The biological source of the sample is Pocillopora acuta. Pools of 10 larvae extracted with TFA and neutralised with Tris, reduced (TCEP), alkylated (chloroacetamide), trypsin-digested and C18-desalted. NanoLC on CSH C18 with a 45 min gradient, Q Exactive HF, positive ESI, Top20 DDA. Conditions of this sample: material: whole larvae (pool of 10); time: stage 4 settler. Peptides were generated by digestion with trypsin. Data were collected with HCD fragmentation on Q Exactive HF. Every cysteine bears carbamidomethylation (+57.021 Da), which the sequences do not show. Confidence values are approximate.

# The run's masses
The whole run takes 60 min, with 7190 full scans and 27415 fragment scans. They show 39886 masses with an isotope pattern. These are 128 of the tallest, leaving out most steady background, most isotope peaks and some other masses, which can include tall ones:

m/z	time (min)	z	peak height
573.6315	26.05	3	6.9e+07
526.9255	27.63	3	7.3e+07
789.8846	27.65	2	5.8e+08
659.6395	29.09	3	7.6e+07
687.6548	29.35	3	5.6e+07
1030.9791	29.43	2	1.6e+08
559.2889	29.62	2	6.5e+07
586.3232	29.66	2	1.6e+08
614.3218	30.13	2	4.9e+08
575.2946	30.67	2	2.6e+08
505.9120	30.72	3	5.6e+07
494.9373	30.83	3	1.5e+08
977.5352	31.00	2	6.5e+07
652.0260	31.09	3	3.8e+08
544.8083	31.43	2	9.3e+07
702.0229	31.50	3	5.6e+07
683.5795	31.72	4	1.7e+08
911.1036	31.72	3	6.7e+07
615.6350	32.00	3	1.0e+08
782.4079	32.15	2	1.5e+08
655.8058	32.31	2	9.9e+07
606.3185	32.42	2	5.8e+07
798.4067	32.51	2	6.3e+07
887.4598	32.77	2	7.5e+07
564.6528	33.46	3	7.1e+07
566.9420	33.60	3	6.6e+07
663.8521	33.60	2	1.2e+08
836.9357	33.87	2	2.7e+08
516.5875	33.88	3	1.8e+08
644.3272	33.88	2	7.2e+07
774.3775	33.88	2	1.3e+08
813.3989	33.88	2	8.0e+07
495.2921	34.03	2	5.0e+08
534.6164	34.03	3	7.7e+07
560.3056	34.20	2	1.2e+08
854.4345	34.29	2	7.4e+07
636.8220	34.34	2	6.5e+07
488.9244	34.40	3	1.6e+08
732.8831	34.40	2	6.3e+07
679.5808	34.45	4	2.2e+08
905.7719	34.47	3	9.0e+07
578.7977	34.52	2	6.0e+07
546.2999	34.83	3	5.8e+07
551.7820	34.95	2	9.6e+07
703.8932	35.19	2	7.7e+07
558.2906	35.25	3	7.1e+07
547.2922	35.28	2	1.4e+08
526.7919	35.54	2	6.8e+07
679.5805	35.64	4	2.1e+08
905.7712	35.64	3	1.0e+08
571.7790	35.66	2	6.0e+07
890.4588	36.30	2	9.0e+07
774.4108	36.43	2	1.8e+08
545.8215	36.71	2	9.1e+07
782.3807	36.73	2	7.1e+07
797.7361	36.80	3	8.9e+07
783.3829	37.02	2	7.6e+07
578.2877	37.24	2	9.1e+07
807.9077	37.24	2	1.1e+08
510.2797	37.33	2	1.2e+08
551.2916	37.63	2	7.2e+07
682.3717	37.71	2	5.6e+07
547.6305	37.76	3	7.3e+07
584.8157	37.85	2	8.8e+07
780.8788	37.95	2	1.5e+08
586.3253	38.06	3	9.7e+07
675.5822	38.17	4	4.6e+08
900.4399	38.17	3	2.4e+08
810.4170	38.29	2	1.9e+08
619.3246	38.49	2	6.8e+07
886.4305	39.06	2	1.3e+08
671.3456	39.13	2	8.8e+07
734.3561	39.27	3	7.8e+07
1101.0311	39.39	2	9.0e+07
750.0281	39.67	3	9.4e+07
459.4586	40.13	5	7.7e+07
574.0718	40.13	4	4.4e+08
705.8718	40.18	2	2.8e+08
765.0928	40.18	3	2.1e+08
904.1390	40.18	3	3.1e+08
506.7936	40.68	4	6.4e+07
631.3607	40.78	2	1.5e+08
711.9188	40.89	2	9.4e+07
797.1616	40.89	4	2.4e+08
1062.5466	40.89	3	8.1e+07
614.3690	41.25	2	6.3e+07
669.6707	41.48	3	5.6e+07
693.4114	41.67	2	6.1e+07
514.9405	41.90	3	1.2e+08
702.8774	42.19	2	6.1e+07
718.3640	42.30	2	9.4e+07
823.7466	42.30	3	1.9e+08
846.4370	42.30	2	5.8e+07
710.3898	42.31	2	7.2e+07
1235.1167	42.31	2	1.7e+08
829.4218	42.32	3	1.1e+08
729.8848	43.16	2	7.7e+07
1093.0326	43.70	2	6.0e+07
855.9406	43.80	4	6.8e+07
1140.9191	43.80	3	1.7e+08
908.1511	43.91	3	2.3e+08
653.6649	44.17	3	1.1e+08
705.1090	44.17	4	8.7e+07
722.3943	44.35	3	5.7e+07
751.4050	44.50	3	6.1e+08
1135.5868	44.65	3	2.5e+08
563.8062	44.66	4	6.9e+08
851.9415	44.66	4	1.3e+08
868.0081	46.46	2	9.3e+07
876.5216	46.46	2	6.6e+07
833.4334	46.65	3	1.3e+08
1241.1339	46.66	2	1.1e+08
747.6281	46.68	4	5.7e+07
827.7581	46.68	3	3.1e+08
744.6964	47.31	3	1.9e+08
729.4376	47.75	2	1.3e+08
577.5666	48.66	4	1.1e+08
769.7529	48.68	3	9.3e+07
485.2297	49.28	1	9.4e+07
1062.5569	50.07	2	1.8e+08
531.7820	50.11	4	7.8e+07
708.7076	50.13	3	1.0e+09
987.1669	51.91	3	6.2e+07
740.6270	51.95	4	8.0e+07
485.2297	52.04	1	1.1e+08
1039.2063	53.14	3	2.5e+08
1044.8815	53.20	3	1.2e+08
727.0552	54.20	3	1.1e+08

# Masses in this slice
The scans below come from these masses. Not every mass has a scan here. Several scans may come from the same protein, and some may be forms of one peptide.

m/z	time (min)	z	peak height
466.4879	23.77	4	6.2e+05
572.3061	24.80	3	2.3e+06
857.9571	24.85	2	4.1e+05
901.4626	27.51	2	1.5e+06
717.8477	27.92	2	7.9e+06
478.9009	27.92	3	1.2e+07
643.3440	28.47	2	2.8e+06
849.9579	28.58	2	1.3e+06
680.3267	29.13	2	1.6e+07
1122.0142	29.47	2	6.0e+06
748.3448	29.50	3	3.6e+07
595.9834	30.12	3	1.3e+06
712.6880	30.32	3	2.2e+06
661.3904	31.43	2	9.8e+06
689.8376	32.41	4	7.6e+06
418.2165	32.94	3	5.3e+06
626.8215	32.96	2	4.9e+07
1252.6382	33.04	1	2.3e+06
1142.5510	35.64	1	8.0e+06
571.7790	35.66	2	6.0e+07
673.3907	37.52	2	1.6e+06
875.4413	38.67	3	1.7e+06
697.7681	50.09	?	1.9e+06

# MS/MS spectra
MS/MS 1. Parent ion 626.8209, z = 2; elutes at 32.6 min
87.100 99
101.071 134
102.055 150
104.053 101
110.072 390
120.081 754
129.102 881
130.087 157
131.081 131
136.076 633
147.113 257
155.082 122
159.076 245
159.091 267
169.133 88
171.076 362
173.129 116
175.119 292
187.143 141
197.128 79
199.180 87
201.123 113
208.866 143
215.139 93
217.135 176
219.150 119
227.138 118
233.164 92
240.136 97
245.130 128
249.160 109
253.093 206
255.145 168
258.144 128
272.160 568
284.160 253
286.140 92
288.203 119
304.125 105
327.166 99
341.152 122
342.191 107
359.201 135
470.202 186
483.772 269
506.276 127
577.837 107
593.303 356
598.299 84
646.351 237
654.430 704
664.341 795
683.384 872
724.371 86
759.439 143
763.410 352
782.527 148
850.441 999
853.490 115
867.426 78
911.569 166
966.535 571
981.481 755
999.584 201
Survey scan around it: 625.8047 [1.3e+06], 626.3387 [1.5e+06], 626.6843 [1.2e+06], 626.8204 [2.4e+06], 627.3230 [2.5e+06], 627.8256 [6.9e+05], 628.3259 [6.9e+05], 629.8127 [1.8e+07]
Proposed sequence: SAIMSVASFSPR
Chance of being right: 99%
Protein: ZP domain-containing protein (PMEA_00025051, A0AAU9XLA2, Pocillopora meandrina)
Fragment matches: [(104.053, "imm M"), (120.081, "imm F"), (131.081, "a2"), (159.076, "b2"), (175.119, "y1"), (240.136, "int SVA-H2O"), (255.145, "y2-NH3"), (258.144, "int SVA"), (272.160, "b3"), (359.201, "y3"), (506.276, "y4"), (593.303, "y5"), (664.341, "y6"), (763.410, "y7"), (850.441, "y8")]

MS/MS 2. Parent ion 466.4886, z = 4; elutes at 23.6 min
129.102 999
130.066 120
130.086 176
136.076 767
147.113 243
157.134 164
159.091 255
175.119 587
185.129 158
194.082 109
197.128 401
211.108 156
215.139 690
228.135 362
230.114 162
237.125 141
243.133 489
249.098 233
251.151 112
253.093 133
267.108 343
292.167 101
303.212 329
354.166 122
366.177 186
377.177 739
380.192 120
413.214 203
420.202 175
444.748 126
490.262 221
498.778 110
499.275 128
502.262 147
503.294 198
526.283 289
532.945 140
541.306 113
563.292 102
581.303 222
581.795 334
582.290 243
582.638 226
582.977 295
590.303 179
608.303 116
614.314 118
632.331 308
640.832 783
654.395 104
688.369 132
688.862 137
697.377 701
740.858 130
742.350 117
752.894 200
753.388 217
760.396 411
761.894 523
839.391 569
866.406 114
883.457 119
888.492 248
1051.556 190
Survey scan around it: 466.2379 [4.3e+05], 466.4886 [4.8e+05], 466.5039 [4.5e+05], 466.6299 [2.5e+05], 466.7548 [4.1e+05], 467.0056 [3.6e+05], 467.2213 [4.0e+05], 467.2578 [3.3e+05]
Proposed sequence: VEHIEEELNDLKHEK selected as M+1
Chance of being right: 90%
Protein: peptidylprolyl isomerase (pdam_00017810, A0A3M6U0W1, Pocillopora damicornis)
Fragment matches: [(129.102, "y1-H2O"), (130.066, "y2-NH3^2"), (130.086, "y1-NH3"), (147.113, "y1"), (211.108, "b2-H2O"), (366.177, "b3"), (413.214, "y3"), (490.262, "y8-NH3^2"), (498.778, "y8^2"), (541.306, "y4"), (563.292, "y9^2"), (590.303, "b5-H2O"), (608.303, "b5"), (654.395, "y5"), (866.406, "b7"), (883.457, "y7")]

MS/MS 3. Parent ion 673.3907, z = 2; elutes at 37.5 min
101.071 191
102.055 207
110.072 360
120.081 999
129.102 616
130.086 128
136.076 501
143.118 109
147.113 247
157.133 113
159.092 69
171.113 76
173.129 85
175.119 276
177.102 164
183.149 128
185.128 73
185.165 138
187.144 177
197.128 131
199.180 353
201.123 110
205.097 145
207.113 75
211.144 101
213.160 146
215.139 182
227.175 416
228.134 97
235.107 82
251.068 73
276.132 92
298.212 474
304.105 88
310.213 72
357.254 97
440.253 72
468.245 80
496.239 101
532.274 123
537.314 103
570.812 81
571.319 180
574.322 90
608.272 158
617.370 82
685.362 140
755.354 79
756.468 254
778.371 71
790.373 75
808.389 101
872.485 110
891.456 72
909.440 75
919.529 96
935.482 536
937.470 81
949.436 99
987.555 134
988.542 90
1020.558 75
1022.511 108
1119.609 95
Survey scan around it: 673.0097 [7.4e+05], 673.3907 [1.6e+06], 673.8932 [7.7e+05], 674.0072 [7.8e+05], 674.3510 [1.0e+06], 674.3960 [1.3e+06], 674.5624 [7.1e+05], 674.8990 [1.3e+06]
Proposed sequence: LIAIPSALAYGEK
Chance of being right: 75%
Other candidates: anything else (prob. 25%)
Protein: peptidylprolyl isomerase (pdam_00017810, A0A3M6U0W1, Pocillopora damicornis), if the peptide is right
Fragment matches: [(102.055, "imm E"), (129.102, "y1-H2O"), (130.086, "y1-NH3"), (136.076, "imm Y"), (147.113, "y1"), (199.180, "a2"), (227.175, "b2"), (298.212, "b3"), (440.253, "int PSALA"), (468.245, "y9^2"), (496.239, "y4"), (935.482, "y9"), (1119.609, "y11")]

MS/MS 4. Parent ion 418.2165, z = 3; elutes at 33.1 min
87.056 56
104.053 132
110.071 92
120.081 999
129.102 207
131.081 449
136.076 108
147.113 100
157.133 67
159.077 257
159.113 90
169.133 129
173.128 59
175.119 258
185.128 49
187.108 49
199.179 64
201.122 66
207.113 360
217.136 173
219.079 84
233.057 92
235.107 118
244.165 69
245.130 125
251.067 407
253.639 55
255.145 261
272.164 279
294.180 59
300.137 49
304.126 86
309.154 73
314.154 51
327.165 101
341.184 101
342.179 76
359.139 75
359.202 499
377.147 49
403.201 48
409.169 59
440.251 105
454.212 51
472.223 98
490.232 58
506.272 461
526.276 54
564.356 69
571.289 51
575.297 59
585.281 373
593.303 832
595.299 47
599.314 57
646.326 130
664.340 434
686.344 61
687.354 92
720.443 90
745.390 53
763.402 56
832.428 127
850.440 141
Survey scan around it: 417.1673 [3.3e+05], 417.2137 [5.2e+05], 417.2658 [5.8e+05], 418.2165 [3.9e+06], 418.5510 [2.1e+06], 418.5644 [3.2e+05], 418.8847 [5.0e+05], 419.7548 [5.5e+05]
Same neutral mass as scan 1, in a different charge state and at about the same time. Shared peaks include scan 1's b2, y1, y3, y4, y5, y6, y7 and y8.
Proposed sequence: SAIMSVASFSPR
Chance of being right: 99%
Protein: ZP domain-containing protein (PMEA_00025051, A0AAU9XLA2, Pocillopora meandrina)
Fragment matches: [(104.053, "imm M"), (120.081, "imm F"), (131.081, "a2"), (157.133, "int AI-CO"), (159.077, "b2"), (159.113, "int SV-CO"), (175.119, "y1"), (185.128, "int AI"), (187.108, "int SV"), (207.113, "int SF-CO"), (217.136, "int IM-CO"), (219.079, "int MS"), (235.107, "int SF"), (244.165, "a3"), (245.130, "int IM"), (253.639, "y4^2"), (255.145, "y2-NH3"), (342.179, "y3-NH3"), (359.202, "y3"), (403.201, "b4"), (472.223, "b5-H2O"), (490.232, "b5"), (506.272, "y4"), (571.289, "b6-H2O"), (575.297, "y5-H2O"), (593.303, "y5"), (646.326, "y6-H2O"), (664.340, "y6"), (763.402, "y7"), (832.428, "y8-H2O"), (850.440, "y8")]

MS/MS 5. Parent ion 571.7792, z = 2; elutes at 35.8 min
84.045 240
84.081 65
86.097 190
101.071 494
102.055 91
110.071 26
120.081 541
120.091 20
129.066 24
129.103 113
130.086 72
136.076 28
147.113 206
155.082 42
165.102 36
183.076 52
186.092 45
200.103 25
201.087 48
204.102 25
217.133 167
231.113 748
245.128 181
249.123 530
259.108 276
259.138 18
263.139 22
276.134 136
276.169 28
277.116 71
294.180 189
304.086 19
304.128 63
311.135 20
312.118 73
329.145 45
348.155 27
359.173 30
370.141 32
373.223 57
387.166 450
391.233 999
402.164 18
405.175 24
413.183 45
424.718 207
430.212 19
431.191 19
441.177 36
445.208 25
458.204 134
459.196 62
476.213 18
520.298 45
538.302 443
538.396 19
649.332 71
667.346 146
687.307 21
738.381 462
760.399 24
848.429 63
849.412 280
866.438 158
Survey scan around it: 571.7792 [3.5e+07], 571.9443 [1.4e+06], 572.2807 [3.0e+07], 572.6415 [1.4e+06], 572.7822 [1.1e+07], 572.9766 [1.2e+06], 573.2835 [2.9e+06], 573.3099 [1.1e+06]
Proposed sequence: EFQAEFPFK
Chance of being right: 99%
Protein: ZP domain-containing protein (PMEA_00025051, A0AAU9XLA2, Pocillopora meandrina)
Fragment matches: [(84.045, "imm E-H2O"), (84.081, "imm K-NH3"), (101.071, "imm Q"), (102.055, "a1"), (120.081, "imm F"), (129.103, "y1-H2O"), (130.086, "y1-NH3"), (147.113, "y1"), (183.076, "int AE-H2O"), (200.103, "int QA"), (201.087, "int AE"), (217.133, "int FP-CO"), (245.128, "int FP"), (249.123, "a2"), (259.108, "b2-H2O"), (276.134, "int FQ"), (276.169, "y2-H2O"), (277.116, "b2"), (294.180, "y2"), (311.135, "int QAE-H2O"), (329.145, "int QAE"), (348.155, "int AEF"), (373.223, "y3-H2O"), (387.166, "b3-H2O"), (391.233, "y3"), (405.175, "b3"), (424.718, "y7-H2O^2"), (445.208, "int AEFP"), (458.204, "b4-H2O"), (476.213, "b4"), (538.302, "y4"), (649.332, "y5-H2O"), (667.346, "y5"), (738.381, "y6"), (848.429, "y7-H2O"), (849.412, "y7-NH3"), (866.438, "y7")]

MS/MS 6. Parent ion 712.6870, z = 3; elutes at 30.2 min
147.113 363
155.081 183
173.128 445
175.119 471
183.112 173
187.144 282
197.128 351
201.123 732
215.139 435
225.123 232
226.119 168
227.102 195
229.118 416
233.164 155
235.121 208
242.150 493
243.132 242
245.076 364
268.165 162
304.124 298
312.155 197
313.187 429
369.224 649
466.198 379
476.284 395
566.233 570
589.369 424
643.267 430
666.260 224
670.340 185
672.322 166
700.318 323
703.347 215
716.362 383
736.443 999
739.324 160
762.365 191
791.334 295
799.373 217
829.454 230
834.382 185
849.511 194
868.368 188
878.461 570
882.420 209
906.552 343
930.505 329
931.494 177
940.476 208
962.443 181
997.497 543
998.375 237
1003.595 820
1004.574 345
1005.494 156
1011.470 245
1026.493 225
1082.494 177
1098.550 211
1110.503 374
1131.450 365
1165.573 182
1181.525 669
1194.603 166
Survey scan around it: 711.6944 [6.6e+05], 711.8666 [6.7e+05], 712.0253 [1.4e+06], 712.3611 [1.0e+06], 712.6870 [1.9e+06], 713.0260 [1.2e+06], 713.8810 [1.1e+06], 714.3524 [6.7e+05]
Proposed sequence: GGVDHPHVGCDPGIFITTVR selected as M+2
Chance of being right: 99%
Protein: PDZ domain-containing protein (pdam_00002925, A0A3M6U8J8, Pocillopora damicornis)
Fragment matches: [(175.119, "y1"), (268.165, "int PGI"), (466.198, "b5"), (476.284, "y4"), (566.233, "b11^2"), (589.369, "y5"), (643.267, "b13^2"), (672.322, "a7"), (700.318, "b7"), (736.443, "y6"), (799.373, "b8"), (849.511, "y7"), (906.552, "y8"), (1003.595, "y9"), (1131.450, "b11")]

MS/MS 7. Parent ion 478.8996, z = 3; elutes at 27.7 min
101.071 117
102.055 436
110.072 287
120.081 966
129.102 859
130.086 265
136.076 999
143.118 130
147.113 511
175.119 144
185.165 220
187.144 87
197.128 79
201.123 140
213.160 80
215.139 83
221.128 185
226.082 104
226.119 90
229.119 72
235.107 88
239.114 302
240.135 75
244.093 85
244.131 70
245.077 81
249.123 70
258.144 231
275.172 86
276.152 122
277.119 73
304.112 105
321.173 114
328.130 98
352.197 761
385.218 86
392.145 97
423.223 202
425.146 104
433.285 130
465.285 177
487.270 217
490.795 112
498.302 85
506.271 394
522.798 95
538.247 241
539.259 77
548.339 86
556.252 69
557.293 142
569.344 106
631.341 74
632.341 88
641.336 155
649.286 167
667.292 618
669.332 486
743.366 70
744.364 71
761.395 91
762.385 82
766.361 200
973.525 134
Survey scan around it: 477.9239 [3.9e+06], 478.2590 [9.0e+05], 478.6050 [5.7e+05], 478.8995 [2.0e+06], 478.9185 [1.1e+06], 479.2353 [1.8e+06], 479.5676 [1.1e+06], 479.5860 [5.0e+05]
Proposed sequence: THLPGYVEDFEK
Chance of being right: 99%
Protein: Peroxiredoxin-5 (pdam_00020644, A0A3M6UXS5, Pocillopora damicornis)
Fragment matches: [(102.055, "imm E"), (110.072, "imm H"), (120.081, "imm F"), (129.102, "y1-H2O"), (130.086, "y1-NH3"), (136.076, "imm Y"), (147.113, "y1"), (201.123, "int VE-CO"), (229.119, "int VE"), (239.114, "b2"), (245.077, "int ED"), (249.123, "int FE-CO"), (258.144, "y2-H2O"), (276.152, "y2"), (277.119, "int FE"), (352.197, "b3"), (392.145, "int EDF"), (423.223, "y3"), (506.271, "b5"), (538.247, "y4"), (641.336, "a6"), (649.286, "y5-H2O"), (667.292, "y5"), (669.332, "b6"), (766.361, "y6")]

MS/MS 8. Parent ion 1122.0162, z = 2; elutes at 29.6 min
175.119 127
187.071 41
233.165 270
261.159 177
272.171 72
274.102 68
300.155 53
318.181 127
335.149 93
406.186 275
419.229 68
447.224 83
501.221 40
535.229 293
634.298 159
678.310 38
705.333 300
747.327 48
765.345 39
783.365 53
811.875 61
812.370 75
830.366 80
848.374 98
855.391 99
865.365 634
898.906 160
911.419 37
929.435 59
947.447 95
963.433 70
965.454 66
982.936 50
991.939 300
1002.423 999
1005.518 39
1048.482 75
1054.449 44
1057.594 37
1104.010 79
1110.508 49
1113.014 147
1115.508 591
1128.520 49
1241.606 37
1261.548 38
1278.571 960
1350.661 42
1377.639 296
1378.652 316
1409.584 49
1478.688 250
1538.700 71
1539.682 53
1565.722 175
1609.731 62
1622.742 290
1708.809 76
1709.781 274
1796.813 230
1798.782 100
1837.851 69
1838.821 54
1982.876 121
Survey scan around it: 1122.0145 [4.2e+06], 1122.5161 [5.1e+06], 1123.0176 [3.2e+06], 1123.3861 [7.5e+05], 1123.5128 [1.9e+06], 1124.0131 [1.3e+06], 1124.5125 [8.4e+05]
Proposed sequence: FLGESSGSTVYLHCAVEACR
Chance of being right: 99%
Protein: ZP domain-containing protein (PMEA_00025051, A0AAU9XLA2, Pocillopora meandrina)
Fragment matches: [(175.119, "y1"), (187.071, "int GE"), (233.165, "a2"), (261.159, "b2"), (274.102, "int GES"), (300.155, "int LGE"), (318.181, "b3"), (335.149, "y2"), (406.186, "y3"), (419.229, "a4"), (447.224, "b4"), (535.229, "y4"), (634.298, "y5"), (678.310, "b7"), (705.333, "y6"), (747.327, "b8-H2O"), (765.345, "b8"), (783.365, "y13^2"), (811.875, "y14^2"), (812.370, "y14^2+i"), (848.374, "b9-H2O"), (855.391, "y15^2"), (865.365, "y7"), (898.906, "y16^2"), (947.447, "b10-H2O"), (963.433, "y17^2"), (965.454, "b10"), (982.936, "y18-H2O^2"), (991.939, "y18^2"), (1002.423, "y8"), (1048.482, "y19^2"), (1110.508, "b11-H2O"), (1113.014, "parent-H2O^2"), (1115.508, "y9"), (1128.520, "b11"), (1241.606, "b12"), (1261.548, "y10-NH3"), (1278.571, "y10"), (1350.661, "a13"), (1377.639, "y11"), (1378.652, "b13"), (1478.688, "y12"), (1538.700, "b14"), (1565.722, "y13"), (1609.731, "b15"), (1622.742, "y14"), (1708.809, "b16"), (1709.781, "y15"), (1796.813, "y16"), (1837.851, "b17"), (1982.876, "y18")]

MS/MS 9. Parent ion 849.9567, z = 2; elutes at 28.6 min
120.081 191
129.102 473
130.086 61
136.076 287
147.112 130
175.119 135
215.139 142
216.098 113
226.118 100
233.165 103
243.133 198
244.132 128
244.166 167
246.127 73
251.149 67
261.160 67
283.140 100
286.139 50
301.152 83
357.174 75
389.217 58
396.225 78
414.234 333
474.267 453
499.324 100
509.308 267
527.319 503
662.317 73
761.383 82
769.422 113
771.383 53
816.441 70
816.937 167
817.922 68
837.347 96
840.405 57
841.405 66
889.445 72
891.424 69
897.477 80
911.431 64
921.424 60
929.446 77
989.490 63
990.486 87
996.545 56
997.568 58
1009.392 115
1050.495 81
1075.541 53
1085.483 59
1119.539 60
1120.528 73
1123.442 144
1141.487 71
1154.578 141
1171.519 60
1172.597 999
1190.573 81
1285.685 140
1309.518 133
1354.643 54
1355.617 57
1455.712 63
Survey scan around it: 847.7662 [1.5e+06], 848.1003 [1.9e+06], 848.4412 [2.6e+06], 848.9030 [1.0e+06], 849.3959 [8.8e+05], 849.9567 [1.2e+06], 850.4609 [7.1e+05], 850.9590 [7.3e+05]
Proposed sequence: IGDKLPSVQVMEGTPK
Chance of being right: 99%
Protein: Peroxiredoxin-5 (pdam_00020644, A0A3M6UXS5, Pocillopora damicornis)
Fragment matches: [(129.102, "y1-H2O"), (130.086, "y1-NH3"), (147.112, "y1"), (244.166, "y2"), (286.139, "b3"), (301.152, "int GDK"), (396.225, "b4-H2O"), (414.234, "b4"), (499.324, "a5"), (509.308, "b5-H2O"), (527.319, "b5"), (662.317, "y6"), (761.383, "y7"), (889.445, "y8"), (1075.541, "y10"), (1154.578, "y11-H2O"), (1172.597, "y11"), (1285.685, "y12")]

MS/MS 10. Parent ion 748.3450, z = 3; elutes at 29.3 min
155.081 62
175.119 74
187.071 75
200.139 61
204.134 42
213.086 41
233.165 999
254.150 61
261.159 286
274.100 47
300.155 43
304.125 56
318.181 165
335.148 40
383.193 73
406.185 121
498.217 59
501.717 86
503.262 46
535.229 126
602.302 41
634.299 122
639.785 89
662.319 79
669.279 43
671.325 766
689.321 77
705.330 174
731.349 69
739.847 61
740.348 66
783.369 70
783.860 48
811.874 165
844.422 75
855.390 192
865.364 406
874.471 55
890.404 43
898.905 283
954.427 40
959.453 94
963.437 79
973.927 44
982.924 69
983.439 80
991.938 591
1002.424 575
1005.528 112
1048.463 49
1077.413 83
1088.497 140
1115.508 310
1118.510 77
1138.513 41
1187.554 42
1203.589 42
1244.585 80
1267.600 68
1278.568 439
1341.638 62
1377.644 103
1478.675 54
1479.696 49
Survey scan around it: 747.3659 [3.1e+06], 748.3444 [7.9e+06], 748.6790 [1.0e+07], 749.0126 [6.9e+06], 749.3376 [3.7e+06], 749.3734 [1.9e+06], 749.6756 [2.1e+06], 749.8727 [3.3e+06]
The same neutral mass as scan 8, in a different charge state and at about the same time. Recurring here: scan 8's y10, y11, y12, y13^2, y14^2, y15^2, y16^2 and y18^2.
Proposed sequence: FLGESSGSTVYLHCAVEACR
Chance of being right: 99%
Protein: ZP domain-containing protein (PMEA_00025051, A0AAU9XLA2, Pocillopora meandrina)
Fragment matches: [(175.119, "y1"), (187.071, "int GE"), (233.165, "a2"), (261.159, "b2"), (274.100, "int GES"), (300.155, "int LGE"), (318.181, "b3"), (335.148, "y2"), (406.185, "y3"), (501.717, "y8^2"), (535.229, "y4"), (634.299, "y5"), (639.785, "y10^2"), (689.321, "y11^2"), (705.330, "y6"), (739.847, "y12^2"), (740.348, "y12^2+i"), (783.369, "y13^2"), (811.874, "y14^2"), (855.390, "y15^2"), (865.364, "y7"), (898.905, "y16^2"), (954.427, "y17-H2O^2"), (982.924, "y18-H2O^2"), (991.938, "y18^2"), (1002.424, "y8"), (1115.508, "y9"), (1278.568, "y10"), (1377.644, "y11"), (1478.675, "y12")]

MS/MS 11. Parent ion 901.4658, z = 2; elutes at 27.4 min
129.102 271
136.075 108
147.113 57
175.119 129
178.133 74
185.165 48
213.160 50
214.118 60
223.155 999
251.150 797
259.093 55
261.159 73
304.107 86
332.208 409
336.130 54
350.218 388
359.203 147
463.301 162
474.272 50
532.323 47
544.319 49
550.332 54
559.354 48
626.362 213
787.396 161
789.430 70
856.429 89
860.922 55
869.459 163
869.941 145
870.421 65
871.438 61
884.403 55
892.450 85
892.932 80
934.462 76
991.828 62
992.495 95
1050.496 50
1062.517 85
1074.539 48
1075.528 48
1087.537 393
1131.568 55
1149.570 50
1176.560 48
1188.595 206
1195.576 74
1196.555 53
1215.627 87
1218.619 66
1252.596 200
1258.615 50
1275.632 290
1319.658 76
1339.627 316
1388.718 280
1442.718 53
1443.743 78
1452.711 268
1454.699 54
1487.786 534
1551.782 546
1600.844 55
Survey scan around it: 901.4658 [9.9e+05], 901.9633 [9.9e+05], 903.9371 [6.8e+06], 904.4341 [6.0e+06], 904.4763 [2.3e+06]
Proposed sequence: HIVLSGGTTM[+15.9949]YPGLPSR
Chance of being right: 99%
Protein: Uncharacterized protein (pdam_00012043, A0A3M6THH7, Pocillopora damicornis)
Fragment matches: [(136.075, "imm Y"), (175.119, "y1"), (185.165, "int IV-CO"), (213.160, "int IV"), (223.155, "a2"), (251.150, "b2"), (332.208, "b3-H2O"), (350.218, "b3"), (359.203, "y3"), (463.301, "b4"), (532.323, "b5-H2O"), (550.332, "b5"), (626.362, "y6"), (789.430, "y7"), (1176.560, "b11"), (1188.595, "y12-CH4SO"), (1195.576, "y11"), (1252.596, "y12"), (1275.632, "y13-CH4SO"), (1339.627, "y13"), (1388.718, "y14-CH4SO"), (1452.711, "y14"), (1487.786, "y15-CH4SO"), (1551.782, "y15")]

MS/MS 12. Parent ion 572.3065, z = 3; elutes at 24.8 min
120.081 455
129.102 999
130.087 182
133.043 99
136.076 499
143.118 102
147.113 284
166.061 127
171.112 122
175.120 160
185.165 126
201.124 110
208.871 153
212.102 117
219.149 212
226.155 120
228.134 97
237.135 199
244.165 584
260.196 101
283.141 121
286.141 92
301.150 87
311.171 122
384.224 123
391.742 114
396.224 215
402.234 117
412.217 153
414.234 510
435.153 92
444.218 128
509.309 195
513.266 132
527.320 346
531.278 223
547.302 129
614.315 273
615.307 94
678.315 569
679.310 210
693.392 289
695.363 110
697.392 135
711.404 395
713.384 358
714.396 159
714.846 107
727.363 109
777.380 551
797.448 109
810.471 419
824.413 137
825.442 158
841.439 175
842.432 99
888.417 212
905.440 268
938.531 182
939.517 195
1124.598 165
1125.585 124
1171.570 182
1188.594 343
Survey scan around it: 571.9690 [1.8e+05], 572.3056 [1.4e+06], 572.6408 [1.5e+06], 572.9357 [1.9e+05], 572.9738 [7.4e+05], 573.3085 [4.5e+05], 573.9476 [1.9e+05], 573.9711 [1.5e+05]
Against scan 9, this peptide measures about 16.00 Da heavier. Recurring here: that scan's b3, b4, b5, y1 and y2. Shifted by that mass: that scan's y6 to 678.315, y7 to 777.380, y8 to 905.440, y11 to 1188.594.
Proposed sequence: IGDKLPSVQVM[+15.9949]EGTPK
Chance of being right: 99%
Protein: Peroxiredoxin-5 (pdam_00020644, A0A3M6UXS5, Pocillopora damicornis)
Fragment matches: [(129.102, "y1-H2O"), (130.087, "y1-NH3"), (143.118, "a2"), (147.113, "y1"), (171.112, "b2"), (226.155, "y2-H2O"), (228.134, "int VQ"), (244.165, "y2"), (286.141, "b3"), (301.150, "int GDK"), (384.224, "y4-H2O"), (396.224, "b4-H2O"), (402.234, "y4"), (412.217, "int PSVQ"), (414.234, "b4"), (435.153, "int M[+15.9949]EGT"), (444.218, "y8-H2O^2"), (509.309, "b5-H2O"), (513.266, "y5-H2O"), (527.320, "b5"), (531.278, "y5"), (614.315, "y6-CH4SO"), (678.315, "y6"), (693.392, "b7-H2O"), (711.404, "b7"), (713.384, "y7-CH4SO"), (777.380, "y7"), (810.471, "b8"), (841.439, "y8-CH4SO"), (888.417, "y8-NH3"), (905.440, "y8"), (938.531, "b9"), (1124.598, "y11-CH4SO"), (1171.570, "y11-NH3"), (1188.594, "y11")]

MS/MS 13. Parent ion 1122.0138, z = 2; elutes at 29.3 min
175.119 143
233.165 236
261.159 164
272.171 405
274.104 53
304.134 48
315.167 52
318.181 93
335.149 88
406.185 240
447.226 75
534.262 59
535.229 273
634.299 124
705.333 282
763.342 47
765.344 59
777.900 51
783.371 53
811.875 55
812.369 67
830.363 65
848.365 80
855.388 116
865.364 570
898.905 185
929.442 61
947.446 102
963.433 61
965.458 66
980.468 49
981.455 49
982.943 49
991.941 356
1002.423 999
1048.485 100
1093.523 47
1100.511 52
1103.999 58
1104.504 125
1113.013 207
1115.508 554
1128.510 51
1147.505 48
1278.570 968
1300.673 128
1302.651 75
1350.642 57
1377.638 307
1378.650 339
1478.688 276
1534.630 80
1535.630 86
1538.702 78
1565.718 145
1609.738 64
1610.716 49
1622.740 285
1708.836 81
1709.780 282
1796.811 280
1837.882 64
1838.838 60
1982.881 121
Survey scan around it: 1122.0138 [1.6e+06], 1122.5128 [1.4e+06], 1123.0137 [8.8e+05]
The same neutral mass as scan 10, at another charge and at about the same time. Recurring here: that scan's y10, y11, y12, y13^2, y14^2, y15^2, y16^2 and y18^2.
Proposed sequence: FLGESSGSTVYLHCAVEACR
Chance of being right: 99%
Protein: ZP domain-containing protein (PMEA_00025051, A0AAU9XLA2, Pocillopora meandrina)
Fragment matches: [(175.119, "y1"), (233.165, "a2"), (261.159, "b2"), (274.104, "int GES"), (318.181, "b3"), (335.149, "y2"), (406.185, "y3"), (447.226, "b4"), (534.262, "b5"), (535.229, "y4"), (634.299, "y5"), (705.333, "y6"), (765.344, "b8"), (783.371, "y13^2"), (811.875, "y14^2"), (812.369, "y14^2+i"), (848.365, "b9-H2O"), (855.388, "y15^2"), (865.364, "y7"), (898.905, "y16^2"), (947.446, "b10-H2O"), (963.433, "y17^2"), (965.458, "b10"), (982.943, "y18-H2O^2"), (991.941, "y18^2"), (1002.423, "y8"), (1048.485, "y19^2"), (1113.013, "parent-H2O^2"), (1115.508, "y9"), (1128.510, "b11"), (1278.570, "y10"), (1377.638, "y11"), (1378.650, "b13"), (1478.688, "y12"), (1538.702, "b14"), (1565.718, "y13"), (1609.738, "b15"), (1622.740, "y14"), (1709.780, "y15"), (1796.811, "y16"), (1982.881, "y18")]

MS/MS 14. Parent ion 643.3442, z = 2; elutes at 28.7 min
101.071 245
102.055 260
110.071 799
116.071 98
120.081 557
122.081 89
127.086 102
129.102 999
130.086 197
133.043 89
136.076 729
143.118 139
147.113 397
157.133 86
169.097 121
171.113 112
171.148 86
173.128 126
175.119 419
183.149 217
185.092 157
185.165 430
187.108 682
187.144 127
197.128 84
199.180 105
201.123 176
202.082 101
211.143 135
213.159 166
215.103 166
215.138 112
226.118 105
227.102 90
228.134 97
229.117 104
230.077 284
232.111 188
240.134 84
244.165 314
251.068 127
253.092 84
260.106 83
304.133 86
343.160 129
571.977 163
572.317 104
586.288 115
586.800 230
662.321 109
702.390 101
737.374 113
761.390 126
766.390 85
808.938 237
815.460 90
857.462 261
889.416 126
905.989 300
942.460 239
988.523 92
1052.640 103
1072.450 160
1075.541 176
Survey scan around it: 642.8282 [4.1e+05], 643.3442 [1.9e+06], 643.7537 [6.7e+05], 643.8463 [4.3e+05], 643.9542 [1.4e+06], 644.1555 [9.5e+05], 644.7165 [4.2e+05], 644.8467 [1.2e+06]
Relative to scan 9, this peptide measures about 413.22 Da lighter. Shared peaks include scan 9's y1, y2, y6, y7 and y10.
Proposed sequence: LPSVQVMEGTPK
Chance of being right: 90%
Protein: Peroxiredoxin-5 (pdam_00020644, A0A3M6UXS5, Pocillopora damicornis)
Fragment matches: [(101.071, "imm Q"), (102.055, "imm E"), (129.102, "y1-H2O"), (130.086, "y1-NH3"), (147.113, "y1"), (183.149, "a2"), (211.143, "b2"), (244.165, "y2"), (586.800, "y11^2"), (662.321, "y6"), (761.390, "y7"), (988.523, "y9"), (1075.541, "y10")]

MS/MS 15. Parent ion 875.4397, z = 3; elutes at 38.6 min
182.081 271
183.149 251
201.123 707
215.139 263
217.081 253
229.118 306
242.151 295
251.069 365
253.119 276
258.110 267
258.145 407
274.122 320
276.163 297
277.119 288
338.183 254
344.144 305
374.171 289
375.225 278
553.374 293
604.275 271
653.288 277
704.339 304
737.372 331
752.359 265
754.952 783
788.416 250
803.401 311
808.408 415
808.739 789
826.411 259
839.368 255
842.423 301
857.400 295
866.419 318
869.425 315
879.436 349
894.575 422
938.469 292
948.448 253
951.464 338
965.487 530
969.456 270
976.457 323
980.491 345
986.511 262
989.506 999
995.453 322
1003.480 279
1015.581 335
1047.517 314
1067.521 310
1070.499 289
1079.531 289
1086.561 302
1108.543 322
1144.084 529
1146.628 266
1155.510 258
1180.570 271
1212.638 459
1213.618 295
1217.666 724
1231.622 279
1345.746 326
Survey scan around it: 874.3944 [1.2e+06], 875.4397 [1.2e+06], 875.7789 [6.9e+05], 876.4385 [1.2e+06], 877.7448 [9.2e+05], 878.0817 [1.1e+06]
Proposed sequence: VTHDEAVNEFHKAEETVSLLVEK
Chance of being right: 90%
Protein: PDZ domain-containing protein (pdam_00002925, A0A3M6U8J8, Pocillopora damicornis)
Fragment matches: [(201.123, "b2"), (258.145, "y2-H2O"), (338.183, "b3"), (375.225, "y3"), (653.288, "b6"), (704.339, "b12^2"), (752.359, "b7"), (808.739, "y21^3"), (842.423, "y22^3"), (995.453, "b9"), (1003.480, "b18-H2O^2"), (1086.561, "y19^2"), (1144.084, "y20^2"), (1146.628, "y10"), (1217.666, "y11"), (1345.746, "y12")]

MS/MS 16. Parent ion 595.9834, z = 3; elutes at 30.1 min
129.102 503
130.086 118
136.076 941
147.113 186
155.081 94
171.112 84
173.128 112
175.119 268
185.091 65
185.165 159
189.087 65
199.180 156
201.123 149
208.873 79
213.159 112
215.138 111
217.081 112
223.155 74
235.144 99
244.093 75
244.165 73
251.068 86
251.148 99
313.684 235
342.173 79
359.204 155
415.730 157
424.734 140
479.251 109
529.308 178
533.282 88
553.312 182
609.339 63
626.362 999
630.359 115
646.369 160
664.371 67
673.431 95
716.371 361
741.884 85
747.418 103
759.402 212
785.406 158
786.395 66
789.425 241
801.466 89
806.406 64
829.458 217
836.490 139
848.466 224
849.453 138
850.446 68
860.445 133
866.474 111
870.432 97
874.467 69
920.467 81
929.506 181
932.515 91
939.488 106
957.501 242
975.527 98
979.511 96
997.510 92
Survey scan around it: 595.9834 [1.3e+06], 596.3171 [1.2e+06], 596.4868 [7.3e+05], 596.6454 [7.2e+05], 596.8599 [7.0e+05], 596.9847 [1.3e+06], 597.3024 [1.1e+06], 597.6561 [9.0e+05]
Compared with scan 11, this peptide measures about 15.99 Da lighter. The peaks in common include scan 11's b2, y1, y3, y6 and y7.
Proposed sequence: HIVLSGGTTMYPGLPSR
Chance of being right: 99%
Protein: Uncharacterized protein (pdam_00012043, A0A3M6THH7, Pocillopora damicornis)
Fragment matches: [(136.076, "imm Y"), (155.081, "int PG"), (171.112, "int GL"), (173.128, "int LS-CO"), (175.119, "y1"), (185.091, "int PS"), (185.165, "int IV-CO"), (201.123, "int LS"), (213.159, "int IV"), (223.155, "a2"), (251.148, "b2"), (313.684, "y6^2"), (342.173, "y3-NH3"), (359.204, "y3"), (424.734, "b9-H2O^2"), (529.308, "y5"), (609.339, "y6-NH3"), (626.362, "y6"), (646.369, "b7-H2O"), (664.371, "b7"), (747.418, "b8-H2O"), (789.425, "y7"), (806.406, "b16^2"), (848.466, "b9-H2O"), (866.474, "b9"), (920.467, "y8"), (979.511, "b10-H2O"), (997.510, "b10")]
Likely interfering peptide: LARPDYLPTEQDVLR [z=3] - b5 553.312, y5 630.359, b6 716.371, y6 759.402, b7 829.458, y7 860.445, y8 957.501

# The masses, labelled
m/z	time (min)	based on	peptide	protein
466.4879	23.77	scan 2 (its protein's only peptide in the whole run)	VEHIEEELNDLKHEK selected as M+1	peptidylprolyl isomerase (A0A3M6U0W1) (rests on one peptide)
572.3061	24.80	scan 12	IGDKLPSVQVM[+15.9949]EGTPK	Peroxiredoxin-5 (A0A3M6UXS5)
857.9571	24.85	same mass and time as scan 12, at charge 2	IGDKLPSVQVM[+15.9949]EGTPK	Peroxiredoxin-5 (A0A3M6UXS5)
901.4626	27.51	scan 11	HIVLSGGTTM[+15.9949]YPGLPSR	Uncharacterized protein (A0A3M6THH7)
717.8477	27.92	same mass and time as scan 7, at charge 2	THLPGYVEDFEK	Peroxiredoxin-5 (A0A3M6UXS5)
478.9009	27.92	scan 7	THLPGYVEDFEK	Peroxiredoxin-5 (A0A3M6UXS5)
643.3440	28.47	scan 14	LPSVQVMEGTPK	Peroxiredoxin-5 (A0A3M6UXS5)
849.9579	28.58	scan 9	IGDKLPSVQVMEGTPK	Peroxiredoxin-5 (A0A3M6UXS5)
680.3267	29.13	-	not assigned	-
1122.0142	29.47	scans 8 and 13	FLGESSGSTVYLHCAVEACR	ZP domain-containing protein (A0AAU9XLA2)
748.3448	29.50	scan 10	FLGESSGSTVYLHCAVEACR	ZP domain-containing protein (A0AAU9XLA2)
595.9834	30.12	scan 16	HIVLSGGTTMYPGLPSR	Uncharacterized protein (A0A3M6THH7)
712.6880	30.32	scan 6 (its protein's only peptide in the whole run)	GGVDHPHVGCDPGIFITTVR selected as M+2	PDZ domain-containing protein (A0A3M6U8J8) (rests on one peptide)
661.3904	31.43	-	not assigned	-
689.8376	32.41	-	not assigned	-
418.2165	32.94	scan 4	SAIMSVASFSPR	ZP domain-containing protein (A0AAU9XLA2)
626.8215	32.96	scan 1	SAIMSVASFSPR	ZP domain-containing protein (A0AAU9XLA2)
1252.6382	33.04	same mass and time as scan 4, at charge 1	SAIMSVASFSPR	ZP domain-containing protein (A0AAU9XLA2)
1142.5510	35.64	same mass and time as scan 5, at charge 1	EFQAEFPFK	ZP domain-containing protein (A0AAU9XLA2)
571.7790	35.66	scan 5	EFQAEFPFK	ZP domain-containing protein (A0AAU9XLA2)
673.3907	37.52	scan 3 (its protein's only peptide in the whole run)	LIAIPSALAYGEK (uncertain)	peptidylprolyl isomerase (A0A3M6U0W1), if the peptide is right (rests on one peptide)
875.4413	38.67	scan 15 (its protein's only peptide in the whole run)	VTHDEAVNEFHKAEETVSLLVEK	PDZ domain-containing protein (A0A3M6U8J8) (rests on one peptide)
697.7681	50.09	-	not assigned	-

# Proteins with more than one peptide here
- Scans 1, 4, 5, 8, 10 and 13: 3 peptides of ZP domain-containing protein (PMEA_00025051, A0AAU9XLA2, Pocillopora meandrina). These scans cover residues 119-127, 133-144 and 253-272 of its 379 residues.
- Scans 6 and 15: 2 peptides of PDZ domain-containing protein (pdam_00002925, A0A3M6U8J8, Pocillopora damicornis). These scans cover residues 362-381 and 409-431 of its 505 residues.
- Scans 7, 9, 12 and 14: 3 peptides of Peroxiredoxin-5 (pdam_00020644, A0A3M6UXS5, Pocillopora damicornis). These scans cover residues 31-46 and 76-87 of its 315 residues.